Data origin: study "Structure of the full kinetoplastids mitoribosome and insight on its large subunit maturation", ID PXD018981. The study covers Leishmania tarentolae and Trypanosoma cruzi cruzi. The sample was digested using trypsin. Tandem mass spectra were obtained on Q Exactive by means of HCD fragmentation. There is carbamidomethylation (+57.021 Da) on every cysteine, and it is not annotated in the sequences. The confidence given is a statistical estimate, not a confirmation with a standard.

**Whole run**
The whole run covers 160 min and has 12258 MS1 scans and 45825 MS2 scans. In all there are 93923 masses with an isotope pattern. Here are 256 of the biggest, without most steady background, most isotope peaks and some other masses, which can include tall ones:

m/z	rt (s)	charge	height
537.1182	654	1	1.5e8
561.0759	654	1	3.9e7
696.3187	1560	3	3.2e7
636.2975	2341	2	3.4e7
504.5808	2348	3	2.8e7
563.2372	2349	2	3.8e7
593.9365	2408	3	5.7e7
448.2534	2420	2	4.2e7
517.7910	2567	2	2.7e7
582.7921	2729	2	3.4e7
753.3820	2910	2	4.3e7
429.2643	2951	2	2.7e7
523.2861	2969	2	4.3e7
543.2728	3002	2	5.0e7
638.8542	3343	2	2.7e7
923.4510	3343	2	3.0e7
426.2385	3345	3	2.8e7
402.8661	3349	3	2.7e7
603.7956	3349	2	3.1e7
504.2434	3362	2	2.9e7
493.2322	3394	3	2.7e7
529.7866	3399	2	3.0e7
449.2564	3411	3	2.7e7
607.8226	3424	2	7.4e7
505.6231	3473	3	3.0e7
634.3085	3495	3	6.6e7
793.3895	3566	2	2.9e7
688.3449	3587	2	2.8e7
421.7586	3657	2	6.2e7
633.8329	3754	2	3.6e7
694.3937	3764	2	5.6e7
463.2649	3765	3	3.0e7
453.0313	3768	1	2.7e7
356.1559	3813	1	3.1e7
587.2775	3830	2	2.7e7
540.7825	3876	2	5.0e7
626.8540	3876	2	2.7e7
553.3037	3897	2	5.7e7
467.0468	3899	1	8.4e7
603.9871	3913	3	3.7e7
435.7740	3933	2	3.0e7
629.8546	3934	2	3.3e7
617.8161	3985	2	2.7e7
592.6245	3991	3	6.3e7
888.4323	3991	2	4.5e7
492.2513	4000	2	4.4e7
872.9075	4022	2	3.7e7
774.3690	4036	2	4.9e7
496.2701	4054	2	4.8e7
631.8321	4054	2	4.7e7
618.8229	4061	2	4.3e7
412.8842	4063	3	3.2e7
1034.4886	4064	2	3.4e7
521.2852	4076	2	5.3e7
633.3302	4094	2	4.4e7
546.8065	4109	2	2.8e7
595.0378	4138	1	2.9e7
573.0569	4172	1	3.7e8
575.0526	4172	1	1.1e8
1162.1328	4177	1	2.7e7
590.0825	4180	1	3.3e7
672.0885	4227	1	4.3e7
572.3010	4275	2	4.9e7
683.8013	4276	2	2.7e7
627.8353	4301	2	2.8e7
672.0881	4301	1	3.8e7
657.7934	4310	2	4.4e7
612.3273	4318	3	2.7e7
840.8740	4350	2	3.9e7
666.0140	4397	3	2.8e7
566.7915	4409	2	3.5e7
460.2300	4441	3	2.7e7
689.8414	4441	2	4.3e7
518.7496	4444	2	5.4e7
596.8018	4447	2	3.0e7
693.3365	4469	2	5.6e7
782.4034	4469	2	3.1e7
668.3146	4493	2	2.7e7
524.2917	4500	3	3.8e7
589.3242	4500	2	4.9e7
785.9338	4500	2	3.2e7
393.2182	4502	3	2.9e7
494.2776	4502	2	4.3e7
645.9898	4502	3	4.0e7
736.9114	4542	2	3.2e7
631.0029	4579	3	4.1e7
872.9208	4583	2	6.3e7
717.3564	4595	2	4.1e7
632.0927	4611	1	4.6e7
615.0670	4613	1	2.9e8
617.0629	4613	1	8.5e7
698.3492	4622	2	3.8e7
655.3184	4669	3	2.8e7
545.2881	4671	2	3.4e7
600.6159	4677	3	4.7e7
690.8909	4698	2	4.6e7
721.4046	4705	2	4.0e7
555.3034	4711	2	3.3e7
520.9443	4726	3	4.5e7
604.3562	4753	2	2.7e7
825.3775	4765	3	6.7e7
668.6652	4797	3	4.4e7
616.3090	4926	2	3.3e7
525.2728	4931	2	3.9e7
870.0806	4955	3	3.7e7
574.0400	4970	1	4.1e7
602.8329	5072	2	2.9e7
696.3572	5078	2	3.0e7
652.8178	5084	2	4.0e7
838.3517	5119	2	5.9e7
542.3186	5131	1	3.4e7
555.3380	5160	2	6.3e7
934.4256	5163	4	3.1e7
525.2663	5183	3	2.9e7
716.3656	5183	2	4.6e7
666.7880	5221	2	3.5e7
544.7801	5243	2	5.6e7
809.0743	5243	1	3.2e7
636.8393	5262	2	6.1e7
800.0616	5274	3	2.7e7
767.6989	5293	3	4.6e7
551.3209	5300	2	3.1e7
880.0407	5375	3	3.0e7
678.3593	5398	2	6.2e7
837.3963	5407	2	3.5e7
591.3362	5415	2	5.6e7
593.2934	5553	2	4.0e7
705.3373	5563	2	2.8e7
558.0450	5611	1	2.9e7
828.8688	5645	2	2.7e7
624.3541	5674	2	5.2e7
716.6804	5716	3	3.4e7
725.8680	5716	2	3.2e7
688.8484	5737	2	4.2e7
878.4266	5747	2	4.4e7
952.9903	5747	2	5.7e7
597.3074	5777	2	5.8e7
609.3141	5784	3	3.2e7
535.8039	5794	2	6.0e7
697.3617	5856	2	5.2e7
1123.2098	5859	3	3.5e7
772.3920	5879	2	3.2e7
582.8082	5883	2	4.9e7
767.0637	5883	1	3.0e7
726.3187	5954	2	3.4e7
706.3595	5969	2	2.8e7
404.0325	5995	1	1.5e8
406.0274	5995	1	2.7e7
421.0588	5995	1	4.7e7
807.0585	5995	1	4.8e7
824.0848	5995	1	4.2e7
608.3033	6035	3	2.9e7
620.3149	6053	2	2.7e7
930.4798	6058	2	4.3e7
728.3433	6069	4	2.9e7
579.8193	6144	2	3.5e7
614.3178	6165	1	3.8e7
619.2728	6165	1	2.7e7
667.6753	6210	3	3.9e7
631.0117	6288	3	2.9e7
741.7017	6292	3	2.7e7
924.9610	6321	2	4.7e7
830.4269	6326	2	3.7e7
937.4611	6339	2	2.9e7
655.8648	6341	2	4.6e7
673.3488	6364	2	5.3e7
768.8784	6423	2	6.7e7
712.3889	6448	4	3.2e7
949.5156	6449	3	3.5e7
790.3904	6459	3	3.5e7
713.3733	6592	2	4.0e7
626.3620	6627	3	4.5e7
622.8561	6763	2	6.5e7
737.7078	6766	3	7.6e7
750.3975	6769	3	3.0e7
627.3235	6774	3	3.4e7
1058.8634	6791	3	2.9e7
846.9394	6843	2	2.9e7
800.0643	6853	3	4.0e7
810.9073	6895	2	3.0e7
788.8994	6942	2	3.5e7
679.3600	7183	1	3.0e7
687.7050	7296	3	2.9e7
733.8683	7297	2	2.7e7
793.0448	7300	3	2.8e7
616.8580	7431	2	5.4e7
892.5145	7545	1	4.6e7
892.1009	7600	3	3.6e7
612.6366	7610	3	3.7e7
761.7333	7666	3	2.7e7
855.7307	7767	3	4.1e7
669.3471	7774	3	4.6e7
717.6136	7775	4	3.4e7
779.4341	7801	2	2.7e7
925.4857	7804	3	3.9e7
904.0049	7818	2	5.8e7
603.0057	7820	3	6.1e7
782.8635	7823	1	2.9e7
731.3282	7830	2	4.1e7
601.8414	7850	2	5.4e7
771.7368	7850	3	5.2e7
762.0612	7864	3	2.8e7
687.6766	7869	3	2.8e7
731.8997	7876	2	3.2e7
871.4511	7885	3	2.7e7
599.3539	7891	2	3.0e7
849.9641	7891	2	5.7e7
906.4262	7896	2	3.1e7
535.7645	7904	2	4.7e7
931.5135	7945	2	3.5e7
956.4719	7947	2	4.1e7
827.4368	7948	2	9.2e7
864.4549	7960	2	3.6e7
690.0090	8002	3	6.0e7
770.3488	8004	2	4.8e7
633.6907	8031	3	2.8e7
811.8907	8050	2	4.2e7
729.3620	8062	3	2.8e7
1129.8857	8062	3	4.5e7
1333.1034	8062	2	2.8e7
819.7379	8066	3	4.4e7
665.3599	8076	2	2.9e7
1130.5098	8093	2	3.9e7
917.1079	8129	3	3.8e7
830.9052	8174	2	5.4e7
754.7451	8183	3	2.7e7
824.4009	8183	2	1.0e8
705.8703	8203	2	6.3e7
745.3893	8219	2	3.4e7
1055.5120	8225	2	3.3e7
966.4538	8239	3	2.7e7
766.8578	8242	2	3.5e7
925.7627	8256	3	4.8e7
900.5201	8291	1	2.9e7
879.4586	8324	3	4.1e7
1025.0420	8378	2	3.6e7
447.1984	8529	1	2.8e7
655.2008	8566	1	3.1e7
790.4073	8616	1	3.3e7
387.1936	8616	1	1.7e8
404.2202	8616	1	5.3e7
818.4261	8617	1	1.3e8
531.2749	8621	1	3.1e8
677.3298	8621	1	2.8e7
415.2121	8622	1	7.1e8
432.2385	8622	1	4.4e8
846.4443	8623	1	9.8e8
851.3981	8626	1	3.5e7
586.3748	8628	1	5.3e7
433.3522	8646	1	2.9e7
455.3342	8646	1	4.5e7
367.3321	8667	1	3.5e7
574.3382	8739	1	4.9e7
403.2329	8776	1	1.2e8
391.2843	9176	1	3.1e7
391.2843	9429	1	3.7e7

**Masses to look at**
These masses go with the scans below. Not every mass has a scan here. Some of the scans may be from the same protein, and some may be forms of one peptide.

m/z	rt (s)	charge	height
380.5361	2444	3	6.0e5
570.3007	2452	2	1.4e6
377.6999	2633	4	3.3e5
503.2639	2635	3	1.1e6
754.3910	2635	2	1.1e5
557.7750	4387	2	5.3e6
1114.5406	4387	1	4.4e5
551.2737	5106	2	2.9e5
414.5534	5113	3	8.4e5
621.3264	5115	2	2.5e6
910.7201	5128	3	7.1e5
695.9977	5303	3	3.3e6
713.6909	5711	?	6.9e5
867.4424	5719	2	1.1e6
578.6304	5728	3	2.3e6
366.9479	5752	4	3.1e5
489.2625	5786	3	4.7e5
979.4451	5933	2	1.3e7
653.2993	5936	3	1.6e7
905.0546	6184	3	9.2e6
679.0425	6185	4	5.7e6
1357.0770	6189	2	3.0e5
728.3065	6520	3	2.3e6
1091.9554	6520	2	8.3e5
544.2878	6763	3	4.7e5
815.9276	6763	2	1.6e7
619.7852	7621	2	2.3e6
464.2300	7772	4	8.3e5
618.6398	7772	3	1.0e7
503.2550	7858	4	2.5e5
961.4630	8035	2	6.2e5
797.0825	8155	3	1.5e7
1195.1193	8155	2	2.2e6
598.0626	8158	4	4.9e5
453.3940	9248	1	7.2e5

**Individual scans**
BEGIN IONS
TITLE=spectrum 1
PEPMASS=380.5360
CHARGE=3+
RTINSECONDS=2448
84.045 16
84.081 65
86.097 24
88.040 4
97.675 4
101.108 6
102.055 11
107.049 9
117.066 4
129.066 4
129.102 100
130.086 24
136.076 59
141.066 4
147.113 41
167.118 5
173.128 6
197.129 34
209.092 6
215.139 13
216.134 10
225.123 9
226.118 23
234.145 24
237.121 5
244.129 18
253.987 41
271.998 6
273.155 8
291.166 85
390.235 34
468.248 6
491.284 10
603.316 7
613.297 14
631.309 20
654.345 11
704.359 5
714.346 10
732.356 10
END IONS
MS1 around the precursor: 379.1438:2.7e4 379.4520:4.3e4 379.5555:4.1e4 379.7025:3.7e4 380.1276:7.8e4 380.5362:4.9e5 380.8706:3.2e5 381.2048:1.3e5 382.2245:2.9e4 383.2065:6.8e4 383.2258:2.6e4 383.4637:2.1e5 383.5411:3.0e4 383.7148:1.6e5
ID: ELDKYTVGSK (0.99)
Peaks accounted for: {"84.05": "immonium E-H2O", "84.08": "immonium K-NH3", "86.10": "immonium L/I", "88.04": "immonium D", "101.11": "immonium K", "102.06": "a1", "129.10": "y1-H2O", "130.09": "y1-NH3", "136.08": "immonium Y", "147.11": "y1", "215.14": "a2", "216.13": "y2-H2O", "225.12": "b2-H2O", "234.15": "y2", "244.13": "internal-DK", "273.16": "y3-H2O", "291.17": "y3", "390.24": "y4", "468.25": "b4-H2O", "491.28": "y5", "631.31": "b5-H2O", "654.35": "y6", "732.36": "b6-H2O"}

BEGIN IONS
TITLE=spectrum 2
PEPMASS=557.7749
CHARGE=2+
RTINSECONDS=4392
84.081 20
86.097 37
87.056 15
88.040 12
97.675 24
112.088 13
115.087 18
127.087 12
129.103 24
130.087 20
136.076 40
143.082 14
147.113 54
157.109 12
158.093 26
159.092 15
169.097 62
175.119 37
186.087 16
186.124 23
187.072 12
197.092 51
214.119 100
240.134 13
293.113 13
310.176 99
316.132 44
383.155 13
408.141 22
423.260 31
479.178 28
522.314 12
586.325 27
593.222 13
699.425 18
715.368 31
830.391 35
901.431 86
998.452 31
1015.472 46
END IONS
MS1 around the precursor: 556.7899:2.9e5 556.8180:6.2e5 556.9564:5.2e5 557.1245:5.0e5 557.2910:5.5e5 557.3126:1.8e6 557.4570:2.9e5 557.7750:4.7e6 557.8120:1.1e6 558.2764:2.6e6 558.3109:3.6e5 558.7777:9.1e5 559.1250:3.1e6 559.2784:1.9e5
ID: VNADEYIYK (0.99)
Peaks accounted for: {"84.08": "immonium K-NH3", "86.10": "immonium L/I", "87.06": "immonium N", "88.04": "immonium D", "129.10": "y1-H2O", "130.09": "y1-NH3", "136.08": "immonium Y", "147.11": "y1", "158.09": "internal-NA-CO", "186.09": "internal-NA", "186.12": "a2", "187.07": "internal-AD", "197.09": "b2-NH3", "214.12": "b2", "293.11": "internal-EY", "310.18": "y2", "383.16": "b4-NH3", "408.14": "internal-DEY", "423.26": "y3", "479.18": "internal-ADEY", "586.33": "y4", "715.37": "y5", "830.39": "y6", "901.43": "y7", "998.45": "y8-NH3", "1015.47": "y8"}

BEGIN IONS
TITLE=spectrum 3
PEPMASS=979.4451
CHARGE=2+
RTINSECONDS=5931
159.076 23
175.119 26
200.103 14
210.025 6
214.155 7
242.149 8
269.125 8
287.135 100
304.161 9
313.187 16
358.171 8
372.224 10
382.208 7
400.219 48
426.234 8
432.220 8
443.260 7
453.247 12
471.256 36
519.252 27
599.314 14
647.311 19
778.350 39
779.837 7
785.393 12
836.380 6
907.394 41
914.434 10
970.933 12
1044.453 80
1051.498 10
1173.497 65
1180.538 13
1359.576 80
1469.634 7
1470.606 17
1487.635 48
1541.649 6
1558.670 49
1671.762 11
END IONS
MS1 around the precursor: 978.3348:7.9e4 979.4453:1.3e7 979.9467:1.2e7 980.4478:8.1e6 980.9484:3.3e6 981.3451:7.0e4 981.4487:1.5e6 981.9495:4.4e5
ID: SAQLAQWEHEMQSQER (0.99)
Peaks accounted for: {"159.08": "b2", "175.12": "y1", "200.10": "internal-AQ", "214.16": "internal-QL-CO", "242.15": "internal-QL", "269.13": "b3-H2O", "287.14": "b3", "304.16": "y2", "313.19": "internal-AQL", "372.22": "a4", "382.21": "b4-H2O", "400.22": "b4", "432.22": "y3", "443.26": "a5", "453.25": "b5-H2O", "471.26": "b5", "519.25": "y4", "599.31": "b6", "647.31": "y5", "778.35": "y6", "779.84": "y12++", "785.39": "b7", "836.38": "y13++", "907.39": "y7", "914.43": "b8", "970.93": "precursor-NH3++", "1044.45": "y8", "1051.50": "b9", "1173.50": "y9", "1180.54": "b10", "1359.58": "y10", "1469.63": "y11-H2O", "1470.61": "y11-NH3", "1487.64": "y11", "1541.65": "y12-NH3", "1558.67": "y12", "1671.76": "y13"}

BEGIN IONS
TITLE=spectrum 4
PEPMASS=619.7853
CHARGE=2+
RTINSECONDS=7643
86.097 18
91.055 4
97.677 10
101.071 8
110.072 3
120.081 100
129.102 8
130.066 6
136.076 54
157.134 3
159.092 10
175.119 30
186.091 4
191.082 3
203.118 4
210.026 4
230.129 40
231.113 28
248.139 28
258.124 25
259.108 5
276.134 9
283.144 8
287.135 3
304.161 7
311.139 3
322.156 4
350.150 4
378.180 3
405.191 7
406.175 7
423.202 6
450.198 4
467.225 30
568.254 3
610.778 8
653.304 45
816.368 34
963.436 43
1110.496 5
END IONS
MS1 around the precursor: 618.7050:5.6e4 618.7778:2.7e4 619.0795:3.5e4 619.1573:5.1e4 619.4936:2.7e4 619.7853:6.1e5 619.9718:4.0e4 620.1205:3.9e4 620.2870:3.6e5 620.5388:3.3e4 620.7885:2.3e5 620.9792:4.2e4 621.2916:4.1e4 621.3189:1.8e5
ID: QFFYWYER (0.99)
Peaks accounted for: {"101.07": "a1", "120.08": "immonium F", "136.08": "immonium Y", "159.09": "immonium W", "175.12": "y1", "248.14": "a2", "258.12": "b2-H2O", "259.11": "b2-NH3", "276.13": "b2", "283.14": "internal-FY-CO", "287.14": "y2-NH3", "304.16": "y2", "311.14": "internal-FY", "322.16": "internal-YW-CO", "350.15": "internal-YW", "405.19": "b3-H2O", "406.18": "b3-NH3", "423.20": "b3", "450.20": "y3-NH3", "467.23": "y3", "568.25": "b4-H2O", "610.78": "precursor-H2O++", "653.30": "y4", "816.37": "y5", "963.44": "y6", "1110.50": "y7"}

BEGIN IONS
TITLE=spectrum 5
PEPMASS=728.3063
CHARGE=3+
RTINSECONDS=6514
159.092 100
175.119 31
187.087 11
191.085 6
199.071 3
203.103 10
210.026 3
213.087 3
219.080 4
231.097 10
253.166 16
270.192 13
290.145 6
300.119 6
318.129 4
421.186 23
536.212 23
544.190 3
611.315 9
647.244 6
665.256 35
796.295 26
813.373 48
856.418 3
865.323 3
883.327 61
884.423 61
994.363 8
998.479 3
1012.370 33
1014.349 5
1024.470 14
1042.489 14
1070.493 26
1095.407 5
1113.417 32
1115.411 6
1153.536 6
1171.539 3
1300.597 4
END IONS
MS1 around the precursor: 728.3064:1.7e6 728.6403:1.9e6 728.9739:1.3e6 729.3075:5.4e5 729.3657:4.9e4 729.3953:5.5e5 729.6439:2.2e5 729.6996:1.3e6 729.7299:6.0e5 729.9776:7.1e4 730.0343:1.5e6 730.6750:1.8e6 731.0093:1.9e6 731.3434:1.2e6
ID: IRPEDSDAWTESMEDMDR (0.99)
Peaks accounted for: {"159.09": "immonium W", "175.12": "y1", "191.09": "internal-SM-CO", "203.10": "internal-TE-CO", "213.09": "internal-TE-H2O", "219.08": "internal-SM", "231.10": "internal-TE", "253.17": "b2-NH3", "270.19": "b2", "290.15": "y2", "300.12": "internal-TES-H2O", "318.13": "internal-TES", "421.19": "y3", "536.21": "y4", "544.19": "internal-PEDSD", "611.32": "b5", "647.24": "y5-H2O", "665.26": "y5", "796.30": "y6", "813.37": "b7", "865.32": "y7-H2O", "883.33": "y7", "994.36": "y8-H2O", "1012.37": "y8", "1042.49": "a9", "1070.49": "b9", "1095.41": "y9-H2O", "1113.42": "y9", "1153.54": "b10-H2O", "1171.54": "b10"}

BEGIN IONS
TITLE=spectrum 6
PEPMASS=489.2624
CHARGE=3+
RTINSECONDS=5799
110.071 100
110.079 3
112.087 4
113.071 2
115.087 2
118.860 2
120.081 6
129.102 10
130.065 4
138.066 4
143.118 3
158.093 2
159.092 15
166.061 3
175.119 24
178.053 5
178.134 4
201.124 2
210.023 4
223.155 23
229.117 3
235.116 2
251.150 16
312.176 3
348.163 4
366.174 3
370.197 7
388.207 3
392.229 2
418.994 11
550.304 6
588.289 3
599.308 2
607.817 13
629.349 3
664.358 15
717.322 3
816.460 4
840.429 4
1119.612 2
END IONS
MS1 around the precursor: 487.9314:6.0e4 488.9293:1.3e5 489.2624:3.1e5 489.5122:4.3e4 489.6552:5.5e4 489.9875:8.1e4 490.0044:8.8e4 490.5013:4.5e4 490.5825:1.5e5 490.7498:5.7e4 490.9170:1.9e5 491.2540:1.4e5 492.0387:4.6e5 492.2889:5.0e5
ID: HLDLLREFHER selected as M+1 (0.99)
Peaks accounted for: {"110.07": "immonium H", "112.09": "immonium R-NH3", "120.08": "immonium F", "158.09": "y1-NH3", "175.12": "y1", "201.12": "internal-LD-CO", "223.16": "a2", "229.12": "internal-LD", "251.15": "b2", "348.16": "b3-H2O", "366.17": "b3", "550.30": "y8++", "588.29": "y4", "599.31": "y9-NH3++", "607.82": "y9++", "664.36": "y10++"}

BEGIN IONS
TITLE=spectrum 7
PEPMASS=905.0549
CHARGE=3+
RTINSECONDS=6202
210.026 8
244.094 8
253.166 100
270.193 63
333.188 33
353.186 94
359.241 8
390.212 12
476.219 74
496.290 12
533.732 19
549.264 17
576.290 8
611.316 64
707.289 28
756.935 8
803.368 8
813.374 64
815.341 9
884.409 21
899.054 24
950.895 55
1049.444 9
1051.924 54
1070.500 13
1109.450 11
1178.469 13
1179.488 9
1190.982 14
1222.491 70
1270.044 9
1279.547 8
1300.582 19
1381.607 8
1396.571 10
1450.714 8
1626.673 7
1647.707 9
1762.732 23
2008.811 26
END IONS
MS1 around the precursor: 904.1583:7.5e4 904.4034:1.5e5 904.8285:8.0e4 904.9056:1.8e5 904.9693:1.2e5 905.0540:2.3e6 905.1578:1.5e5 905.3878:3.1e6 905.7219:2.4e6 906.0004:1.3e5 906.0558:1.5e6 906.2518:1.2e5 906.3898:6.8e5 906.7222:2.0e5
Relative to scan 5, the neutral mass is about 530.25 Da heavier. The peaks in common include scan 5's b2, b5, b7 and b9.
ID: IRPEDSDAWTESMEDMDRSESAR (0.99)
Peaks accounted for: {"253.17": "b2-NH3", "270.19": "b2", "333.19": "y3", "353.19": "y6++", "476.22": "y8++", "496.29": "b4", "533.73": "y9++", "549.26": "y5", "611.32": "b5", "707.29": "y12++", "803.37": "y7-NH3", "813.37": "b7", "815.34": "b14-H2O++", "884.41": "b8", "899.05": "precursor-H2O+++", "950.90": "y16++", "1049.44": "y9-NH3", "1051.92": "y18++", "1070.50": "b9", "1109.45": "y19++", "1178.47": "y10-NH3", "1190.98": "b20++", "1222.49": "y21++", "1270.04": "b22++", "1300.58": "b11", "1396.57": "y12-NH3", "1647.71": "b14", "1762.73": "b15", "2008.81": "b17"}

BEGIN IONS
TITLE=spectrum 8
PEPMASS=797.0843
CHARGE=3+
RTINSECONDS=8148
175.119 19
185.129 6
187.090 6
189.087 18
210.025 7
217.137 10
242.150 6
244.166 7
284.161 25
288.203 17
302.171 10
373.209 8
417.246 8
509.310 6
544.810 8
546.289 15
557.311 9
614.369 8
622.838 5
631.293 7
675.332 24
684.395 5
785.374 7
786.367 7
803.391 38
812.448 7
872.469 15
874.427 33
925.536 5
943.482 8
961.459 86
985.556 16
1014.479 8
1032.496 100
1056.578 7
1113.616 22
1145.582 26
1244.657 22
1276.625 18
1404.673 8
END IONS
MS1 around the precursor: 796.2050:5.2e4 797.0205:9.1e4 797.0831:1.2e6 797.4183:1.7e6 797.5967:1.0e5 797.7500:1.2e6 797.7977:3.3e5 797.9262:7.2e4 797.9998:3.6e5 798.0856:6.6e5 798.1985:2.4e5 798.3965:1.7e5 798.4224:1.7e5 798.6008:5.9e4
ID: TSLAEEKLLQMIASAQEEELR (0.99)
Peaks accounted for: {"175.12": "y1", "185.13": "internal-LA", "189.09": "b2", "242.15": "internal-LQ", "284.16": "b3-H2O", "288.20": "y2", "302.17": "b3", "373.21": "b4", "417.25": "y3", "546.29": "y4", "557.31": "b10++", "622.84": "b11++", "631.29": "b6", "675.33": "y5", "785.37": "y6-H2O", "786.37": "y6-NH3", "803.39": "y6", "872.47": "b8", "874.43": "y7", "961.46": "y8", "985.56": "b9", "1014.48": "y9-H2O", "1032.50": "y9", "1113.62": "b10", "1145.58": "y10", "1244.66": "b11", "1276.63": "y11", "1404.67": "y12"}

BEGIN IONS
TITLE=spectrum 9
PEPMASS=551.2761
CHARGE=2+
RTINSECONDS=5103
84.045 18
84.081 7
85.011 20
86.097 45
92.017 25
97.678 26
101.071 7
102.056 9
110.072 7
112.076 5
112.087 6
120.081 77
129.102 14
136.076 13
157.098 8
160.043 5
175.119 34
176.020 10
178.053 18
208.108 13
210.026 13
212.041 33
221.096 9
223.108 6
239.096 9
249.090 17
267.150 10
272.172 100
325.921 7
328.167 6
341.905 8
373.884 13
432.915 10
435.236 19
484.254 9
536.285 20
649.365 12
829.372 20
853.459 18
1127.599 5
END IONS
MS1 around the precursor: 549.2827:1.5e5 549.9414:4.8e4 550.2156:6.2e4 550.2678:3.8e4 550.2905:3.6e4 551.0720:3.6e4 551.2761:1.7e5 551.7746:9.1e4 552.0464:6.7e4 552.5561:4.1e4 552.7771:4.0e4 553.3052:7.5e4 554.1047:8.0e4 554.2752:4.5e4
ID: M(ox)TGFLTPYR (0.98)
Peaks accounted for: {"86.10": "immonium L/I", "112.09": "immonium R-NH3", "120.08": "immonium F", "136.08": "immonium Y", "175.12": "y1", "221.10": "a2", "249.09": "b2", "435.24": "y3", "536.29": "y4", "649.37": "y5", "853.46": "y7"}

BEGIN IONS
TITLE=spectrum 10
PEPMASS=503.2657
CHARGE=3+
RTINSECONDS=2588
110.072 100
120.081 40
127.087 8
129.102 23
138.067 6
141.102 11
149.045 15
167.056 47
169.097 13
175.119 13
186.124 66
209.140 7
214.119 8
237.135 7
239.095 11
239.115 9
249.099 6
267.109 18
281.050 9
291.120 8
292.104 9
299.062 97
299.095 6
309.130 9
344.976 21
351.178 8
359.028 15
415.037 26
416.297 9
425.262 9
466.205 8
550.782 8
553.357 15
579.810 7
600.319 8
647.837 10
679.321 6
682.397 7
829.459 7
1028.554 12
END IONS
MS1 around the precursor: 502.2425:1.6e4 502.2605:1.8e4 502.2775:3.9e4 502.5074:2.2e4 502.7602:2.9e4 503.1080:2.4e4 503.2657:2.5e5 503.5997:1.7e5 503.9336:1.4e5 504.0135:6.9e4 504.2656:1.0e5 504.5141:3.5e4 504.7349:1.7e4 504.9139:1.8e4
ID: NVHEAQFEHLRK (0.99)
Peaks accounted for: {"110.07": "immonium H", "120.08": "immonium F", "129.10": "y1-H2O", "186.12": "a2", "209.14": "internal-VH-CO", "214.12": "b2", "237.14": "internal-VH", "239.12": "internal-HE-CO", "249.10": "internal-HE-H2O", "267.11": "internal-HE", "351.18": "b3", "416.30": "y3", "466.21": "internal-HEAQ", "553.36": "y4", "647.84": "y10++", "679.32": "b6", "682.40": "y5", "829.46": "y6", "1028.55": "y8"}

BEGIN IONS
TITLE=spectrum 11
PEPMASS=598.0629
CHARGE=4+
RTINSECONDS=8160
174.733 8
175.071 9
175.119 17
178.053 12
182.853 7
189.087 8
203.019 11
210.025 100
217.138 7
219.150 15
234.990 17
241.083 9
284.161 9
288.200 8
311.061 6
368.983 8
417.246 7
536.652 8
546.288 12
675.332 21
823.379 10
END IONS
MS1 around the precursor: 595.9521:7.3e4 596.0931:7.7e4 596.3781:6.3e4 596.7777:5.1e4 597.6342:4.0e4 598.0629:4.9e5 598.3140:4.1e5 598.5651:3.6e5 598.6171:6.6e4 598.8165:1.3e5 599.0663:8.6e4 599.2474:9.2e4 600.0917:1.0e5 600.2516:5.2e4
The same neutral mass as scan 8, at another charge and at about the same time. Shared peaks include scan 8's b2, y1, y2, y3, y4 and y5.
ID: TSLAEEKLLQMIASAQEEELR (0.90)
Peaks accounted for: {"175.12": "y1", "189.09": "b2", "284.16": "b3-H2O", "288.20": "y2", "417.25": "y3", "546.29": "y4", "675.33": "y5"}

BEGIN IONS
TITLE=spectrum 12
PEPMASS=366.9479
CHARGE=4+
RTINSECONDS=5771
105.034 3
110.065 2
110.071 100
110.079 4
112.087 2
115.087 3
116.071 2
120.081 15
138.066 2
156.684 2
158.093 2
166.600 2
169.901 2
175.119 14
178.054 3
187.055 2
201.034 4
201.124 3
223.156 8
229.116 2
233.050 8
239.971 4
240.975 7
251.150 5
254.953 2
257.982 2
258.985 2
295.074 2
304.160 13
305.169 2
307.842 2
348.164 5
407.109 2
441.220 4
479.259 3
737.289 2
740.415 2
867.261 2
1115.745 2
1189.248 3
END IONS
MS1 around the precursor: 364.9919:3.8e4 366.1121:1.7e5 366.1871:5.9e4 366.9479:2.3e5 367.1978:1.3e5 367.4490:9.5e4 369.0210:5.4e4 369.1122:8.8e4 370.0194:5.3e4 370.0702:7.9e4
ID: HLDLLREFHER (0.99)
Peaks accounted for: {"110.07": "immonium H", "112.09": "immonium R-NH3", "120.08": "immonium F", "158.09": "y1-NH3", "175.12": "y1", "201.12": "internal-LD-CO", "223.16": "a2", "229.12": "internal-LD", "251.15": "b2", "304.16": "y2", "348.16": "b3-H2O", "441.22": "y3", "479.26": "b4"}

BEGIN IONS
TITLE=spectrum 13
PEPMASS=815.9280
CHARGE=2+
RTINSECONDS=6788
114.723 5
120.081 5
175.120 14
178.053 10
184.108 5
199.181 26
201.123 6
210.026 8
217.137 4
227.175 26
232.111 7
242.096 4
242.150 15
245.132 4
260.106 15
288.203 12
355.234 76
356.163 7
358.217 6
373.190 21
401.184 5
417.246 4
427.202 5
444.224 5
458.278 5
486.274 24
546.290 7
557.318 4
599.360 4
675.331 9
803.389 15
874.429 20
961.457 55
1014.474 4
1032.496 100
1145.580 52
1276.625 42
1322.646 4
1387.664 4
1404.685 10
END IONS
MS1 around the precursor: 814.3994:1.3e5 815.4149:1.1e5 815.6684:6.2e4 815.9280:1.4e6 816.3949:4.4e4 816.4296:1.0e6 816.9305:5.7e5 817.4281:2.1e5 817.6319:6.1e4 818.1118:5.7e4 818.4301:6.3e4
Against scan 11, this peptide measures about 758.38 Da lighter. Shared peaks include scan 11's y1, y2, y3, y4 and y5.
ID: LLQMIASAQEEELR (0.99)
Peaks accounted for: {"175.12": "y1", "199.18": "a2", "217.14": "internal-MI-CO", "227.18": "b2", "232.11": "internal-QM-CO", "242.15": "internal-LQ", "245.13": "internal-MI", "260.11": "internal-QM", "288.20": "y2", "355.23": "b3", "373.19": "internal-LQM", "417.25": "y3", "458.28": "a4", "486.27": "b4", "546.29": "y4", "599.36": "b5", "675.33": "y5", "803.39": "y6", "874.43": "y7", "961.46": "y8", "1032.50": "y9", "1145.58": "y10", "1276.63": "y11", "1387.66": "y12-NH3", "1404.69": "y12"}

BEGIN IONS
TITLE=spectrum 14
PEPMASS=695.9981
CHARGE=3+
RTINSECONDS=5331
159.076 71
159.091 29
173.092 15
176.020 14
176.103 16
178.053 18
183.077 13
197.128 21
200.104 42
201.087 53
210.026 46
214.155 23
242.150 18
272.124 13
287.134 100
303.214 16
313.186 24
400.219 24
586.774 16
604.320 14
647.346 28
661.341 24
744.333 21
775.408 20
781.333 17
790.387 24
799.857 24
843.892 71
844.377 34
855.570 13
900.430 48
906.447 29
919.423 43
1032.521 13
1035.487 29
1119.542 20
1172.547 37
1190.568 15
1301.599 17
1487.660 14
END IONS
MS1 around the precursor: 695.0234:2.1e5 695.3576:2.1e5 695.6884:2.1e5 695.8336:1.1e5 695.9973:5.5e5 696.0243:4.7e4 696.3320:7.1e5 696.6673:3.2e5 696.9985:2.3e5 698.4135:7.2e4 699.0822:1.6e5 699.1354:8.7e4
Against scan 3, the neutral mass is about 128.10 Da heavier. The peaks in common include scan 3's b2, b3 and b4. Moved by the same mass: scan 3's y1 to 303.21 (y2 here), y4 to 647.35 (y5 here), y5 to 775.41 (y6 here), y6 to 906.45 (y7 here), y7 to 1035.49 (y8 here).
ID: SAQLAQWEHEMQSQERK (0.99)
Peaks accounted for: {"159.08": "b2", "159.09": "immonium W", "200.10": "internal-AQ", "214.16": "internal-QL-CO", "242.15": "internal-QL", "287.13": "b3", "303.21": "y2", "313.19": "internal-AQL", "400.22": "b4", "586.77": "y9++", "647.35": "y5", "744.33": "y11++", "775.41": "y6", "799.86": "y12-NH3++", "843.89": "y13++", "900.43": "y14++", "906.45": "y7", "1035.49": "y8", "1172.55": "y9", "1301.60": "y10", "1487.66": "y11"}

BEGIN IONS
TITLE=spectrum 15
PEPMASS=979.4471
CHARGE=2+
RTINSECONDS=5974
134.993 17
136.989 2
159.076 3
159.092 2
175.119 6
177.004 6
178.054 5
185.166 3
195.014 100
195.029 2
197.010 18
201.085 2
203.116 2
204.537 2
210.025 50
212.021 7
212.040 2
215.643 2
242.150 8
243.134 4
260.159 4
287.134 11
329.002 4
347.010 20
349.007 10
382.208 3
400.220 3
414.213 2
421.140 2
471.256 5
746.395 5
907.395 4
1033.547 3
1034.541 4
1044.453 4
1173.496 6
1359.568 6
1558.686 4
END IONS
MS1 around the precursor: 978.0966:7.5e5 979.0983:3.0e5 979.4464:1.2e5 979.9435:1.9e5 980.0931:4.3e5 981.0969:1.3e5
The same precursor as scan 3. Recurring here: scan 3's b4, b5, y1, y7, y8, y9, y10 and y12.
ID: SAQLAQWEHEMQSQER (0.99)
Peaks accounted for: {"159.08": "b2", "159.09": "immonium W", "175.12": "y1", "287.13": "b3", "382.21": "b4-H2O", "400.22": "b4", "414.21": "y3-H2O", "471.26": "b5", "907.40": "y7", "1044.45": "y8", "1173.50": "y9", "1359.57": "y10", "1558.69": "y12"}

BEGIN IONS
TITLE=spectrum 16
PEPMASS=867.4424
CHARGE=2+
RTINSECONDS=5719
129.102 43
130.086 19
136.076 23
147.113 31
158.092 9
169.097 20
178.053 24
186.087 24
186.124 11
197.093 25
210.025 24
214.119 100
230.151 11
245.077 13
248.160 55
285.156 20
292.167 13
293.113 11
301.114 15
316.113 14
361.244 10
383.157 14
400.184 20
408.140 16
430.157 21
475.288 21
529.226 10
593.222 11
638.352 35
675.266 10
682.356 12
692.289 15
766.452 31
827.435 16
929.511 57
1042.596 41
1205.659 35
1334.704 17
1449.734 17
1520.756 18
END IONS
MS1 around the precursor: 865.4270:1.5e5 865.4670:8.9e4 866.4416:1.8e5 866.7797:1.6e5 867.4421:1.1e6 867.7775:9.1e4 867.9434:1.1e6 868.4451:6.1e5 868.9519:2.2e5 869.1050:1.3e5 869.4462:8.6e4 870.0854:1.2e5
Compared with scan 2, this peptide measures about 619.34 Da heavier. The peaks in common include scan 2's b2 and y1. Shifted by that mass: scan 2's y2 to 929.51 (y7 here), y3 to 1042.60 (y8 here), y4 to 1205.66 (y9 here), y5 to 1334.70 (y10 here), y6 to 1449.73 (y11 here).
ID: VNADEYIYKYNITK (0.99)
Peaks accounted for: {"129.10": "y1-H2O", "130.09": "y1-NH3", "136.08": "immonium Y", "147.11": "y1", "158.09": "internal-NA-CO", "186.09": "internal-NA", "186.12": "a2", "197.09": "b2-NH3", "214.12": "b2", "230.15": "y2-H2O", "245.08": "internal-DE", "248.16": "y2", "285.16": "b3", "292.17": "internal-YK", "293.11": "internal-EY", "301.11": "internal-NAD", "316.11": "internal-ADE", "361.24": "y3", "383.16": "b4-NH3", "400.18": "b4", "408.14": "internal-DEY", "430.16": "internal-NADE", "475.29": "y4", "529.23": "b5", "638.35": "y5", "675.27": "b6-NH3", "692.29": "b6", "766.45": "y6", "929.51": "y7", "1042.60": "y8", "1205.66": "y9", "1334.70": "y10", "1449.73": "y11", "1520.76": "y12"}

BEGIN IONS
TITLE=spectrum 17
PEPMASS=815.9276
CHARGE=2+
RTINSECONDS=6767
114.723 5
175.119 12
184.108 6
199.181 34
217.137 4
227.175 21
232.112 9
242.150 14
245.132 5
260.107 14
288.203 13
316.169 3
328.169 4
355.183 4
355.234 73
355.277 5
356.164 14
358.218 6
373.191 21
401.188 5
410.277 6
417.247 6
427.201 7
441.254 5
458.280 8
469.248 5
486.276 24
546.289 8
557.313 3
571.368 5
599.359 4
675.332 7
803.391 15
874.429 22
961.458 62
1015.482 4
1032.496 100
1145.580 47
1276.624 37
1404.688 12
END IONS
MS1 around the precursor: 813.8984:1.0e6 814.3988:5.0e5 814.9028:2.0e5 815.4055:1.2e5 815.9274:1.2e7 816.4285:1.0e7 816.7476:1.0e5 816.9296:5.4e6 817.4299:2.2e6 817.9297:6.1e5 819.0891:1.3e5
The same precursor as scan 13 and at about the same time. The peaks in common include scan 13's y5, y6, y7, y8, y9, y10, y11 and y12.
ID: LLQMIASAQEEELR (0.99)
Peaks accounted for: {"175.12": "y1", "199.18": "a2", "217.14": "internal-MI-CO", "227.18": "b2", "232.11": "internal-QM-CO", "242.15": "internal-LQ", "245.13": "internal-MI", "260.11": "internal-QM", "288.20": "y2", "316.17": "internal-MIA", "355.23": "b3", "373.19": "internal-LQM", "417.25": "y3", "458.28": "a4", "469.25": "b4-NH3", "486.28": "b4", "546.29": "y4", "571.37": "a5", "599.36": "b5", "675.33": "y5", "803.39": "y6", "874.43": "y7", "961.46": "y8", "1032.50": "y9", "1145.58": "y10", "1276.62": "y11", "1404.69": "y12"}

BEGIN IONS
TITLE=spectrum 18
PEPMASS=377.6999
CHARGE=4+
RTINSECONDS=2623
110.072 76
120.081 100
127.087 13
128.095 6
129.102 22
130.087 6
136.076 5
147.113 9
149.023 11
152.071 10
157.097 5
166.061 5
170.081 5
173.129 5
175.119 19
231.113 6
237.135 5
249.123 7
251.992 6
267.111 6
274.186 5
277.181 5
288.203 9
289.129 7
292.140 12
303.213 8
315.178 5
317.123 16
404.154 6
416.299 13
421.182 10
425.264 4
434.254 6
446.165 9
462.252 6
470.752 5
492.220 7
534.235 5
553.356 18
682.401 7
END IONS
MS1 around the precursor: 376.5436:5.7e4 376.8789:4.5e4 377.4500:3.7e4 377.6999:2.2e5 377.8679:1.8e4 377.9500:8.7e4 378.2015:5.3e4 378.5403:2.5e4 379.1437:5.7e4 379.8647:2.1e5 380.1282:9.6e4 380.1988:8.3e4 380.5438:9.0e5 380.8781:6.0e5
Same neutral mass as scan 10, in a different charge state. Shared peaks include that scan's y3, y4 and y5.
ID: NVHEAQFEHLRK (0.90)
Peaks accounted for: {"110.07": "immonium H", "120.08": "immonium F", "129.10": "y1-H2O", "130.09": "y1-NH3", "147.11": "y1", "237.14": "internal-VH", "267.11": "internal-HE", "277.18": "y4++", "303.21": "y2", "416.30": "y3", "470.75": "y7-NH3++", "534.24": "b5-NH3", "553.36": "y4", "682.40": "y5"}

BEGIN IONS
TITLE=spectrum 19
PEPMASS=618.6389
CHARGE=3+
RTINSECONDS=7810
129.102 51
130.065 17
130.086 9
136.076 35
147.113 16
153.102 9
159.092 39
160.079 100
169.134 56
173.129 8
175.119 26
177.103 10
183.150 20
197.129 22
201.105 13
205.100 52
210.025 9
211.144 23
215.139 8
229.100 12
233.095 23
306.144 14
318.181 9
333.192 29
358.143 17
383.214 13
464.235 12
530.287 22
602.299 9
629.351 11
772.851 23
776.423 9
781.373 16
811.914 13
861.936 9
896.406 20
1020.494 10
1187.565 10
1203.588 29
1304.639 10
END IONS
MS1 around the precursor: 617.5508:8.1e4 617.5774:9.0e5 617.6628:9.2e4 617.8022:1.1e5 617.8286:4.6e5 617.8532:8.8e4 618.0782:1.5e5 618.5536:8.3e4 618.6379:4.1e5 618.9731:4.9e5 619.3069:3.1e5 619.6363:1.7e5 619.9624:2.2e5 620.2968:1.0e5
ID: MTGFLTPYRHWMWK (0.99)
Peaks accounted for: {"129.10": "y1-H2O", "130.09": "y1-NH3", "136.08": "immonium Y", "147.11": "y1", "159.09": "immonium W", "205.10": "a2", "233.10": "b2", "306.14": "internal-TGF", "318.18": "internal-GFL", "333.19": "y2", "464.24": "y3", "602.30": "y8++", "861.94": "y13++", "1187.57": "b10-NH3", "1203.59": "y8", "1304.64": "y9"}

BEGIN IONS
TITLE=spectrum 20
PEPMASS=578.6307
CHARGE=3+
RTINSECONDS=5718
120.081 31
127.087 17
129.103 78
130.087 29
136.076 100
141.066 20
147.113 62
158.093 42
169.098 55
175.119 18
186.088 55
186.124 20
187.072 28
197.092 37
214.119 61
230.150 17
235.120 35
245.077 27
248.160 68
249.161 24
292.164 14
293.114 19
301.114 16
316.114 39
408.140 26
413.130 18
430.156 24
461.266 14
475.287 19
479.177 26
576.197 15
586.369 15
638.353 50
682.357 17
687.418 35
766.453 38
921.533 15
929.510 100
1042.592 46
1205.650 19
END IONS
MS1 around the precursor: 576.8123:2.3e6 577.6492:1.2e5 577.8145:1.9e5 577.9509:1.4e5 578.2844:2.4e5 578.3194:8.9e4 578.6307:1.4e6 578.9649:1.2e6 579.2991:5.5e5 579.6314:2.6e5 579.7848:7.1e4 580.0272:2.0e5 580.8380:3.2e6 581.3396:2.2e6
The same neutral mass as scan 16, in a different charge state and at about the same time. Shared peaks include scan 16's y1, y2, y4, y5, y6, y7, y8 and y9.
ID: VNADEYIYKYNITK (0.99)
Peaks accounted for: {"129.10": "y1-H2O", "130.09": "y1-NH3", "136.08": "immonium Y", "147.11": "y1", "158.09": "internal-NA-CO", "186.09": "internal-NA", "186.12": "a2", "187.07": "internal-AD", "197.09": "b2-NH3", "214.12": "b2", "230.15": "y2-H2O", "245.08": "internal-DE", "248.16": "y2", "292.16": "internal-YK", "293.11": "internal-EY", "301.11": "internal-NAD", "316.11": "internal-ADE", "408.14": "internal-DEY", "430.16": "internal-NADE", "475.29": "y4", "479.18": "internal-ADEY", "638.35": "y5", "766.45": "y6", "929.51": "y7", "1042.59": "y8", "1205.65": "y9"}

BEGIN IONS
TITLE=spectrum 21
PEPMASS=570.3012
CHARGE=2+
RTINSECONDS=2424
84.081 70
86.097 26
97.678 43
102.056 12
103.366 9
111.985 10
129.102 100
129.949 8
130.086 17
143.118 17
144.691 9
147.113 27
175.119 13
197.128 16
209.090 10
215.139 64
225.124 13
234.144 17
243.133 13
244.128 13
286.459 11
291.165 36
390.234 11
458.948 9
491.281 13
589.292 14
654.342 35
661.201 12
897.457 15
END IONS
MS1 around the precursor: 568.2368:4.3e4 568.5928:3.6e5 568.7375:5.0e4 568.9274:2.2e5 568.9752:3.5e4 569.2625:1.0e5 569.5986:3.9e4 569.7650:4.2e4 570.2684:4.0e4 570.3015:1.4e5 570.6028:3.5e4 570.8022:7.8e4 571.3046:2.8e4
Same neutral mass as scan 1, in a different charge state and at about the same time. Shared peaks include that scan's y1, y2, y3, y4, y5 and y6.
ID: ELDKYTVGSK (0.99)
Peaks accounted for: {"84.08": "immonium K-NH3", "86.10": "immonium L/I", "102.06": "a1", "129.10": "y1-H2O", "130.09": "y1-NH3", "147.11": "y1", "215.14": "a2", "225.12": "b2-H2O", "234.14": "y2", "243.13": "b2", "244.13": "internal-DK", "291.17": "y3", "390.23": "y4", "491.28": "y5", "654.34": "y6", "897.46": "y8"}

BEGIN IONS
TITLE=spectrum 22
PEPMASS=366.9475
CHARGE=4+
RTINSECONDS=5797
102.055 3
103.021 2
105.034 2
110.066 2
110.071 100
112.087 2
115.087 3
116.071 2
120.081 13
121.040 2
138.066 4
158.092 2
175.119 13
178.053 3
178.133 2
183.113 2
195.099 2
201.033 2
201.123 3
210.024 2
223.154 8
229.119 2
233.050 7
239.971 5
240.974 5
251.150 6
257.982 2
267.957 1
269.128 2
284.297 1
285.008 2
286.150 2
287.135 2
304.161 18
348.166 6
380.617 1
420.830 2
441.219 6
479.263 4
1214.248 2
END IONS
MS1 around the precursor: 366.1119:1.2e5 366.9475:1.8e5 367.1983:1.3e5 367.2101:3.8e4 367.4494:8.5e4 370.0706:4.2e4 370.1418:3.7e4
The same precursor as scan 12 and at about the same time. Recurring here: that scan's b2, b4, y1, y2 and y3.
ID: HLDLLREFHER (0.99)
Peaks accounted for: {"102.06": "immonium E", "110.07": "immonium H", "112.09": "immonium R-NH3", "120.08": "immonium F", "158.09": "y1-NH3", "175.12": "y1", "201.12": "internal-LD-CO", "223.15": "a2", "229.12": "internal-LD", "251.15": "b2", "286.15": "y2-H2O", "287.14": "y2-NH3", "304.16": "y2", "348.17": "b3-H2O", "441.22": "y3", "479.26": "b4"}

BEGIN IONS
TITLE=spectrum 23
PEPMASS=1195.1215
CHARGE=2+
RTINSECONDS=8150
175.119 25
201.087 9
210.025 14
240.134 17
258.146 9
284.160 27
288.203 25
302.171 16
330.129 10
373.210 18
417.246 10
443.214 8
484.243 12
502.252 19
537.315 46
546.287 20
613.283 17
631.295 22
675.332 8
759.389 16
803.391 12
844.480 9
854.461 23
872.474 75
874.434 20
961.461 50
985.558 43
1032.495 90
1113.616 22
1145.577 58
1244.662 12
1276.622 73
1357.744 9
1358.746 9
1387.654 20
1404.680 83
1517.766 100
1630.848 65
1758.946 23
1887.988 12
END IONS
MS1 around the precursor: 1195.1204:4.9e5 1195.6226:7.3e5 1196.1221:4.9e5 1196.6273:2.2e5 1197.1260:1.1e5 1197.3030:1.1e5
Same neutral mass as scan 8, at another charge and at about the same time. Recurring here: scan 8's y5, y6, y7, y8, y9, y10, y11 and y12.
ID: TSLAEEKLLQMIASAQEEELR (0.99)
Peaks accounted for: {"175.12": "y1", "201.09": "internal-AE", "240.13": "internal-EK-H2O", "258.15": "internal-EK", "284.16": "b3-H2O", "288.20": "y2", "302.17": "b3", "330.13": "internal-AEE", "373.21": "b4", "417.25": "y3", "443.21": "internal-LAEE", "484.24": "b5-H2O", "502.25": "b5", "546.29": "y4", "613.28": "b6-H2O", "631.30": "b6", "675.33": "y5", "759.39": "b7", "803.39": "y6", "844.48": "a8", "854.46": "b8-H2O", "872.47": "b8", "874.43": "y7", "961.46": "y8", "985.56": "b9", "1032.50": "y9", "1113.62": "b10", "1145.58": "y10", "1244.66": "b11", "1276.62": "y11", "1357.74": "b12", "1358.75": "b12 isotope", "1387.65": "y12-NH3", "1404.68": "y12", "1517.77": "y13", "1630.85": "y14", "1758.95": "y15", "1887.99": "y16"}

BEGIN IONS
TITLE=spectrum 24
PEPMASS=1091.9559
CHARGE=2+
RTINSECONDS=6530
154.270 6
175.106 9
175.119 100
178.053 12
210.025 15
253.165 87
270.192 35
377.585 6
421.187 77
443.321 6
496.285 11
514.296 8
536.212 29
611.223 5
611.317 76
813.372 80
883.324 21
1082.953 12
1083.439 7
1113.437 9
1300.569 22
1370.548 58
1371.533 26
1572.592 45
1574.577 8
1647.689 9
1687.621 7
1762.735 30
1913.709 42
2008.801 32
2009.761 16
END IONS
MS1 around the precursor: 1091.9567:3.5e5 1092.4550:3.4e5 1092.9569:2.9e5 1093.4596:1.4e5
The same neutral mass as scan 5, at another charge and at about the same time. The peaks in common include that scan's b2, b5, b7, y1, y3, y4, y7 and y9.
ID: IRPEDSDAWTESMEDMDR (0.99)
Peaks accounted for: {"175.12": "y1", "253.17": "b2-NH3", "270.19": "b2", "421.19": "y3", "496.29": "b4", "536.21": "y4", "611.32": "b5", "813.37": "b7", "883.32": "y7", "1082.95": "precursor-H2O++", "1083.44": "precursor-NH3++", "1113.44": "y9", "1300.57": "b11", "1370.55": "y11", "1572.59": "y13", "1647.69": "b14", "1687.62": "y14", "1762.74": "b15", "1913.71": "y16", "2008.80": "b17"}

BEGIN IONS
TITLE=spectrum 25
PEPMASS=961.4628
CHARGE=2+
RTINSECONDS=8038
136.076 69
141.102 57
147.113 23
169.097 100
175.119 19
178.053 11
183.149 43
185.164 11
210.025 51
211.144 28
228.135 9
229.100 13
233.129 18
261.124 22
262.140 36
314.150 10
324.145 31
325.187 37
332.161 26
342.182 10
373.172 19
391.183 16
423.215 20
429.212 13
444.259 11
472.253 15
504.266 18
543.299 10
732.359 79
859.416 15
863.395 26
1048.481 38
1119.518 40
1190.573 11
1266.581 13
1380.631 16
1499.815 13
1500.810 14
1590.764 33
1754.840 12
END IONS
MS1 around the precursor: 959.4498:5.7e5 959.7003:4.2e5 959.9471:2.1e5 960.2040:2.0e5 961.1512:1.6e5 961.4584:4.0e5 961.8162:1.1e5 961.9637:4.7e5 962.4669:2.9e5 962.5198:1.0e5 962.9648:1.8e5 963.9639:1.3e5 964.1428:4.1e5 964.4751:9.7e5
ID: APYPLNFAGQMPMLEDK (0.99)
Peaks accounted for: {"136.08": "immonium Y", "141.10": "a2", "147.11": "y1", "169.10": "b2", "183.15": "internal-PL-CO", "211.14": "internal-PL", "228.14": "internal-LN", "229.10": "internal-MP", "233.13": "internal-PY-CO", "261.12": "internal-PY", "262.14": "y2", "314.15": "b3-H2O", "325.19": "internal-PLN", "332.16": "b3", "373.17": "y3-H2O", "391.18": "y3", "429.21": "b4", "472.25": "internal-PLNF", "504.27": "y4", "732.36": "y6", "863.40": "y7", "1048.48": "y9", "1119.52": "y10", "1190.57": "b11", "1266.58": "y11", "1380.63": "y12", "1590.76": "y14"}

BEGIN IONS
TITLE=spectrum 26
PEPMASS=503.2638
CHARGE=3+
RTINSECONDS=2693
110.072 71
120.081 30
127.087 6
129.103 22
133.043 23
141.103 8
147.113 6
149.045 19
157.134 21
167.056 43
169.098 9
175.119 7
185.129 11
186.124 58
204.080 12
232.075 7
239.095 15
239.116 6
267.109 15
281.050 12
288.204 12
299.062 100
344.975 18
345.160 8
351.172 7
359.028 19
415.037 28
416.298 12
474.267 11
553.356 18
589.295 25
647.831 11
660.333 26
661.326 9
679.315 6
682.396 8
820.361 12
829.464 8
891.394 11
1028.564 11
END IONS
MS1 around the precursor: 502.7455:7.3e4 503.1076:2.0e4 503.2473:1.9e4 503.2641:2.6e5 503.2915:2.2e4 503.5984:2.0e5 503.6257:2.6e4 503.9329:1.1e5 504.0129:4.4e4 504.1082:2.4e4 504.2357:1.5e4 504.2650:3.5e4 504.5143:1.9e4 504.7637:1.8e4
The same neutral mass as scan 18, in a different charge state. Recurring here: scan 18's y1, y3, y4 and y5.
ID: NVHEAQFEHLRK (0.99)
Peaks accounted for: {"110.07": "immonium H", "120.08": "immonium F", "129.10": "y1-H2O", "147.11": "y1", "186.12": "a2", "351.17": "b3", "416.30": "y3", "553.36": "y4", "647.83": "y10++", "679.32": "b6", "682.40": "y5", "829.46": "y6", "1028.56": "y8"}

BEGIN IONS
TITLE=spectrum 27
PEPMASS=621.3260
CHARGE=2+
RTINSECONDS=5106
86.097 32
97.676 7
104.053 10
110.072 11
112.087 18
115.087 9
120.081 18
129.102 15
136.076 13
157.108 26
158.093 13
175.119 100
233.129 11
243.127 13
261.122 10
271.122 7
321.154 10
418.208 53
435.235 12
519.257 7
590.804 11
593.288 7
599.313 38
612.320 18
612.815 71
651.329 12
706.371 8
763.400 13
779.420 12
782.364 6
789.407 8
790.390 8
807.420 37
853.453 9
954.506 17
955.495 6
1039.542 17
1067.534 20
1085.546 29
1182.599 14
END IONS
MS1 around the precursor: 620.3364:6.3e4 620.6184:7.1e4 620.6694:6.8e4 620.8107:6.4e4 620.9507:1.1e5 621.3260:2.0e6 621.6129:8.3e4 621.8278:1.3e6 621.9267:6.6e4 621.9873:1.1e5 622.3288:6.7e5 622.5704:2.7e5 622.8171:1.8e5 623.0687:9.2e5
Compared with scan 9, this peptide measures about 140.10 Da heavier. The peaks in common include scan 9's y1, y3 and y7.
ID: RMTGFLTPYR (0.99)
Peaks accounted for: {"86.10": "immonium L/I", "104.05": "immonium M", "112.09": "immonium R-NH3", "120.08": "immonium F", "136.08": "immonium Y", "157.11": "y1-H2O", "158.09": "y1-NH3", "175.12": "y1", "233.13": "internal-PY-CO", "261.12": "internal-PY", "271.12": "b2-NH3", "321.15": "y2-NH3", "418.21": "y3-NH3", "435.24": "y3", "519.26": "y4-NH3", "593.29": "b5", "612.32": "precursor-H2O++", "612.82": "precursor-NH3++", "706.37": "b6", "779.42": "a7", "789.41": "b7-H2O", "790.39": "b7-NH3", "807.42": "b7", "853.45": "y7", "954.51": "y8", "1039.54": "a9", "1067.53": "b9", "1085.55": "y9"}

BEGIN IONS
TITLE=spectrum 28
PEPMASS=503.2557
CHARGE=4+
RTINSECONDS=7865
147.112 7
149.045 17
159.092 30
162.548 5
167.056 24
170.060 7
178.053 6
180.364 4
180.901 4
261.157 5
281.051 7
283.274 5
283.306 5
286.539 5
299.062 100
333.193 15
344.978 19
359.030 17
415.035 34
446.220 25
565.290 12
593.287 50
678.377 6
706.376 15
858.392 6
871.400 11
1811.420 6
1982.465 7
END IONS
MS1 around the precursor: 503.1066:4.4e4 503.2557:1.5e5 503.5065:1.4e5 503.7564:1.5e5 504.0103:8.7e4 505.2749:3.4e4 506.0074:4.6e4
ID: RMTGFLTPYRHWMWK (0.90)
Peaks accounted for: {"147.11": "y1", "159.09": "immonium W", "333.19": "y2", "446.22": "b4", "565.29": "a5", "593.29": "b5", "678.38": "a6", "706.38": "b6", "871.40": "internal-PYRHWM"}

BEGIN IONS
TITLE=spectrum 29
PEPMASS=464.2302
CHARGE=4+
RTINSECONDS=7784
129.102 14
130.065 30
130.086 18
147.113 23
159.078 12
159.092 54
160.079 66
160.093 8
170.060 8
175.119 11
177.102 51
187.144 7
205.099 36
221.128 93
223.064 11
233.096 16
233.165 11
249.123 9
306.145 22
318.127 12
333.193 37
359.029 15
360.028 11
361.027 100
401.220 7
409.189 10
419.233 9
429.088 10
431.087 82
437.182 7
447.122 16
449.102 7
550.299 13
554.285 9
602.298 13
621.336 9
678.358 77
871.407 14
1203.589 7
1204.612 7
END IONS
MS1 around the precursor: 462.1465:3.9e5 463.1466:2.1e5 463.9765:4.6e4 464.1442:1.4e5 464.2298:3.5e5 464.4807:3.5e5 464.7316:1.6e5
The same neutral mass as scan 19, in a different charge state and at about the same time. Recurring here: that scan's b2, y1, y2, y8 and y8++.
ID: MTGFLTPYRHWMWK (0.90)
Peaks accounted for: {"129.10": "y1-H2O", "130.09": "y1-NH3", "147.11": "y1", "159.09": "immonium W", "160.09": "immonium W isotope", "205.10": "a2", "233.10": "b2", "306.15": "internal-TGF", "333.19": "y2", "409.19": "a4", "437.18": "b4", "554.29": "internal-PYRH", "602.30": "y8++", "871.41": "internal-PYRHWM", "1203.59": "y8"}

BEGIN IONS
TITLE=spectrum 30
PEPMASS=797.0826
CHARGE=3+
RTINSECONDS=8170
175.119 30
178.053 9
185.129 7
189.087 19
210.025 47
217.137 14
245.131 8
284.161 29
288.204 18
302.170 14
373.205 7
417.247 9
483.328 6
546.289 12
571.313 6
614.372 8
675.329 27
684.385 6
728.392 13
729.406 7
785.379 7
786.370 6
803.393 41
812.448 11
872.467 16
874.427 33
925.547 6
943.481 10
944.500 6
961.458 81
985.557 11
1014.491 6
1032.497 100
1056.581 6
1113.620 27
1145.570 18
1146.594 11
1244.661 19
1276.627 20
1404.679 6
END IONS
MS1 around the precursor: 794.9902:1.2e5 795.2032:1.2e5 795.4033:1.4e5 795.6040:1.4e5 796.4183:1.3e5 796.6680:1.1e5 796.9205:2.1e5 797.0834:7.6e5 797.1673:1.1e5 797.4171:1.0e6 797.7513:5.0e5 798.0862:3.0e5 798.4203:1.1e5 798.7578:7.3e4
Same neutral mass as scan 23, in a different charge state and at about the same time. The peaks in common include that scan's y5, y6, y7, y8, y9, y10, y11 and y12.
ID: TSLAEEKLLQMIASAQEEELR (0.99)
Peaks accounted for: {"175.12": "y1", "185.13": "internal-LA", "189.09": "b2", "217.14": "internal-MI-CO", "245.13": "internal-MI", "284.16": "b3-H2O", "288.20": "y2", "302.17": "b3", "373.21": "b4", "417.25": "y3", "483.33": "internal-KLLQ", "546.29": "y4", "675.33": "y5", "785.38": "y6-H2O", "786.37": "y6-NH3", "803.39": "y6", "872.47": "b8", "874.43": "y7", "944.50": "y16++", "961.46": "y8", "985.56": "b9", "1014.49": "y9-H2O", "1032.50": "y9", "1113.62": "b10", "1145.57": "y10", "1244.66": "b11", "1276.63": "y11", "1404.68": "y12"}

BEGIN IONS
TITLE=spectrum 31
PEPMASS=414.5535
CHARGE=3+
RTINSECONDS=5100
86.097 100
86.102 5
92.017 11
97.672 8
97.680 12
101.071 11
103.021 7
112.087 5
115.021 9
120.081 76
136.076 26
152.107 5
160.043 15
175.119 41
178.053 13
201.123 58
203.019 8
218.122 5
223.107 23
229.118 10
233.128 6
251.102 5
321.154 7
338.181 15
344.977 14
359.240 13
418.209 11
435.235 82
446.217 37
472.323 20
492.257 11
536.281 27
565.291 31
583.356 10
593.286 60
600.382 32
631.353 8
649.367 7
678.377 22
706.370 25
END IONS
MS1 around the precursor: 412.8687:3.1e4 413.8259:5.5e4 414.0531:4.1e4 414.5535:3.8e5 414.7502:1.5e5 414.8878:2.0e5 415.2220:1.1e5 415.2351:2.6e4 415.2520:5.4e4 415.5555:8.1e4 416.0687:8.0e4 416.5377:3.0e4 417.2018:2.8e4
Same neutral mass as scan 27, at another charge and at about the same time. Recurring here: scan 27's b5, b6, y1 and y3.
ID: RMTGFLTPYR (0.99)
Peaks accounted for: {"86.10": "immonium L/I", "112.09": "immonium R-NH3", "120.08": "immonium F", "136.08": "immonium Y", "175.12": "y1", "218.12": "y3++", "321.15": "y2-NH3", "338.18": "y2", "418.21": "y3-NH3", "435.24": "y3", "446.22": "b4", "536.28": "y4", "565.29": "a5", "593.29": "b5", "631.35": "y5-H2O", "649.37": "y5", "678.38": "a6", "706.37": "b6"}

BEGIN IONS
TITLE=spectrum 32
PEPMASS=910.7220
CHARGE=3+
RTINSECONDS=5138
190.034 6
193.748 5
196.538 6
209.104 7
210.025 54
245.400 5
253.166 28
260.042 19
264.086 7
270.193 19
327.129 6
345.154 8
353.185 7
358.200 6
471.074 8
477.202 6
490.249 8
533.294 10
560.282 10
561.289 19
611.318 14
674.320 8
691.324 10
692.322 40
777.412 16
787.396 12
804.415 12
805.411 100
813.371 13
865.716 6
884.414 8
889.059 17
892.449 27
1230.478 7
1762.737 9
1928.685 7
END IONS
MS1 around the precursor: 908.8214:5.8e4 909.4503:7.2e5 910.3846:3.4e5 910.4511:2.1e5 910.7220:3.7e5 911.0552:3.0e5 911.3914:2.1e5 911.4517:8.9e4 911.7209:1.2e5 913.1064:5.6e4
ID: IRPEDSDAWTESMEDM(ox)DRSESAR selected as M+1 (0.60) / IRPEDSDAWTESM(ox)EDMDRSESAR selected as M+1 (0.30)
These differ only in where the modification sits.
Fragments explained for the leading candidate: {"253.17": "b2-NH3", "270.19": "b2", "353.19": "y6++", "611.32": "b5", "813.37": "b7", "884.41": "b8", "889.06": "precursor-CH4SO+++", "1230.48": "y21++", "1762.74": "b15"}

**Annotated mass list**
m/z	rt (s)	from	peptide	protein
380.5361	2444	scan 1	ELDKYTVGSK	Uncharacterized protein (A0A640KU25)
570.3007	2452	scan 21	ELDKYTVGSK	Uncharacterized protein (A0A640KU25)
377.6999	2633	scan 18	NVHEAQFEHLRK	Uncharacterized protein (A0A640KU25)
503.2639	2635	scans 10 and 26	NVHEAQFEHLRK	Uncharacterized protein (A0A640KU25)
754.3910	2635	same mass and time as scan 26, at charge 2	NVHEAQFEHLRK	Uncharacterized protein (A0A640KU25)
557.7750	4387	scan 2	VNADEYIYK	Uncharacterized protein (A0A640KU25)
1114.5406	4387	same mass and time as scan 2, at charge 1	VNADEYIYK	Uncharacterized protein (A0A640KU25)
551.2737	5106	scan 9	M(ox)TGFLTPYR	Uncharacterized protein (A0A640KU25)
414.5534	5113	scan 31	RMTGFLTPYR	Uncharacterized protein (A0A640KU25)
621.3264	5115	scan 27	RMTGFLTPYR	Uncharacterized protein (A0A640KU25)
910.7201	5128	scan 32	IRPEDSDAWTESMEDM(ox)DRSESAR selected as M+1 (site uncertain)	Uncharacterized protein (A0A640KU25)
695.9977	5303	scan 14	SAQLAQWEHEMQSQERK	Uncharacterized protein (A0A640KU25)
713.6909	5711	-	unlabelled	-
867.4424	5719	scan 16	VNADEYIYKYNITK	Uncharacterized protein (A0A640KU25)
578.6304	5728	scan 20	VNADEYIYKYNITK	Uncharacterized protein (A0A640KU25)
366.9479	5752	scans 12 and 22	HLDLLREFHER	Uncharacterized protein (A0A640KU25)
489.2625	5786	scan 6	HLDLLREFHER selected as M+1	Uncharacterized protein (A0A640KU25)
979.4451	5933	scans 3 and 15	SAQLAQWEHEMQSQER	Uncharacterized protein (A0A640KU25)
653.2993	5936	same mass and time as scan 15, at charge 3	SAQLAQWEHEMQSQER	Uncharacterized protein (A0A640KU25)
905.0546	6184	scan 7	IRPEDSDAWTESMEDMDRSESAR	Uncharacterized protein (A0A640KU25)
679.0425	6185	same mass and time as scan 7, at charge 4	IRPEDSDAWTESMEDMDRSESAR	Uncharacterized protein (A0A640KU25)
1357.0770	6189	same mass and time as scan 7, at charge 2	IRPEDSDAWTESMEDMDRSESAR	Uncharacterized protein (A0A640KU25)
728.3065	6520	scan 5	IRPEDSDAWTESMEDMDR	Uncharacterized protein (A0A640KU25)
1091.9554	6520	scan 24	IRPEDSDAWTESMEDMDR	Uncharacterized protein (A0A640KU25)
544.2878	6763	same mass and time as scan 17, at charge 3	LLQMIASAQEEELR	Uncharacterized protein (A0A640KU25)
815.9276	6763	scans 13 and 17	LLQMIASAQEEELR	Uncharacterized protein (A0A640KU25)
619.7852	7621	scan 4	QFFYWYER	Uncharacterized protein (A0A640KU25)
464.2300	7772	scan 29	MTGFLTPYRHWMWK	Uncharacterized protein (A0A640KU25)
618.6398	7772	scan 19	MTGFLTPYRHWMWK	Uncharacterized protein (A0A640KU25)
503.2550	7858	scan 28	RMTGFLTPYRHWMWK	Uncharacterized protein (A0A640KU25)
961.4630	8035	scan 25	APYPLNFAGQMPMLEDK	Uncharacterized protein (A0A640KU25)
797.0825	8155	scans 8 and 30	TSLAEEKLLQMIASAQEEELR	Uncharacterized protein (A0A640KU25)
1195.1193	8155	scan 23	TSLAEEKLLQMIASAQEEELR	Uncharacterized protein (A0A640KU25)
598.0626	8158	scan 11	TSLAEEKLLQMIASAQEEELR	Uncharacterized protein (A0A640KU25)
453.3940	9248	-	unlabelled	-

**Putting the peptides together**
- Scans 1, 2, 3, 4, 5, 6, 7, 8, 9, 10, 11, 12, 13, 14, 15, 16, 17, 18, 19, 20, 21, 22, 23, 24, 25, 26, 27, 28, 29, 30, 31 and 32: 17 peptides of Uncharacterized protein (LtaPh_3535400, A0A640KU25). These scans cover residues 27-41, 48-59, 71-101, 119-137, 163-189 and 222-265 of its 440 residues.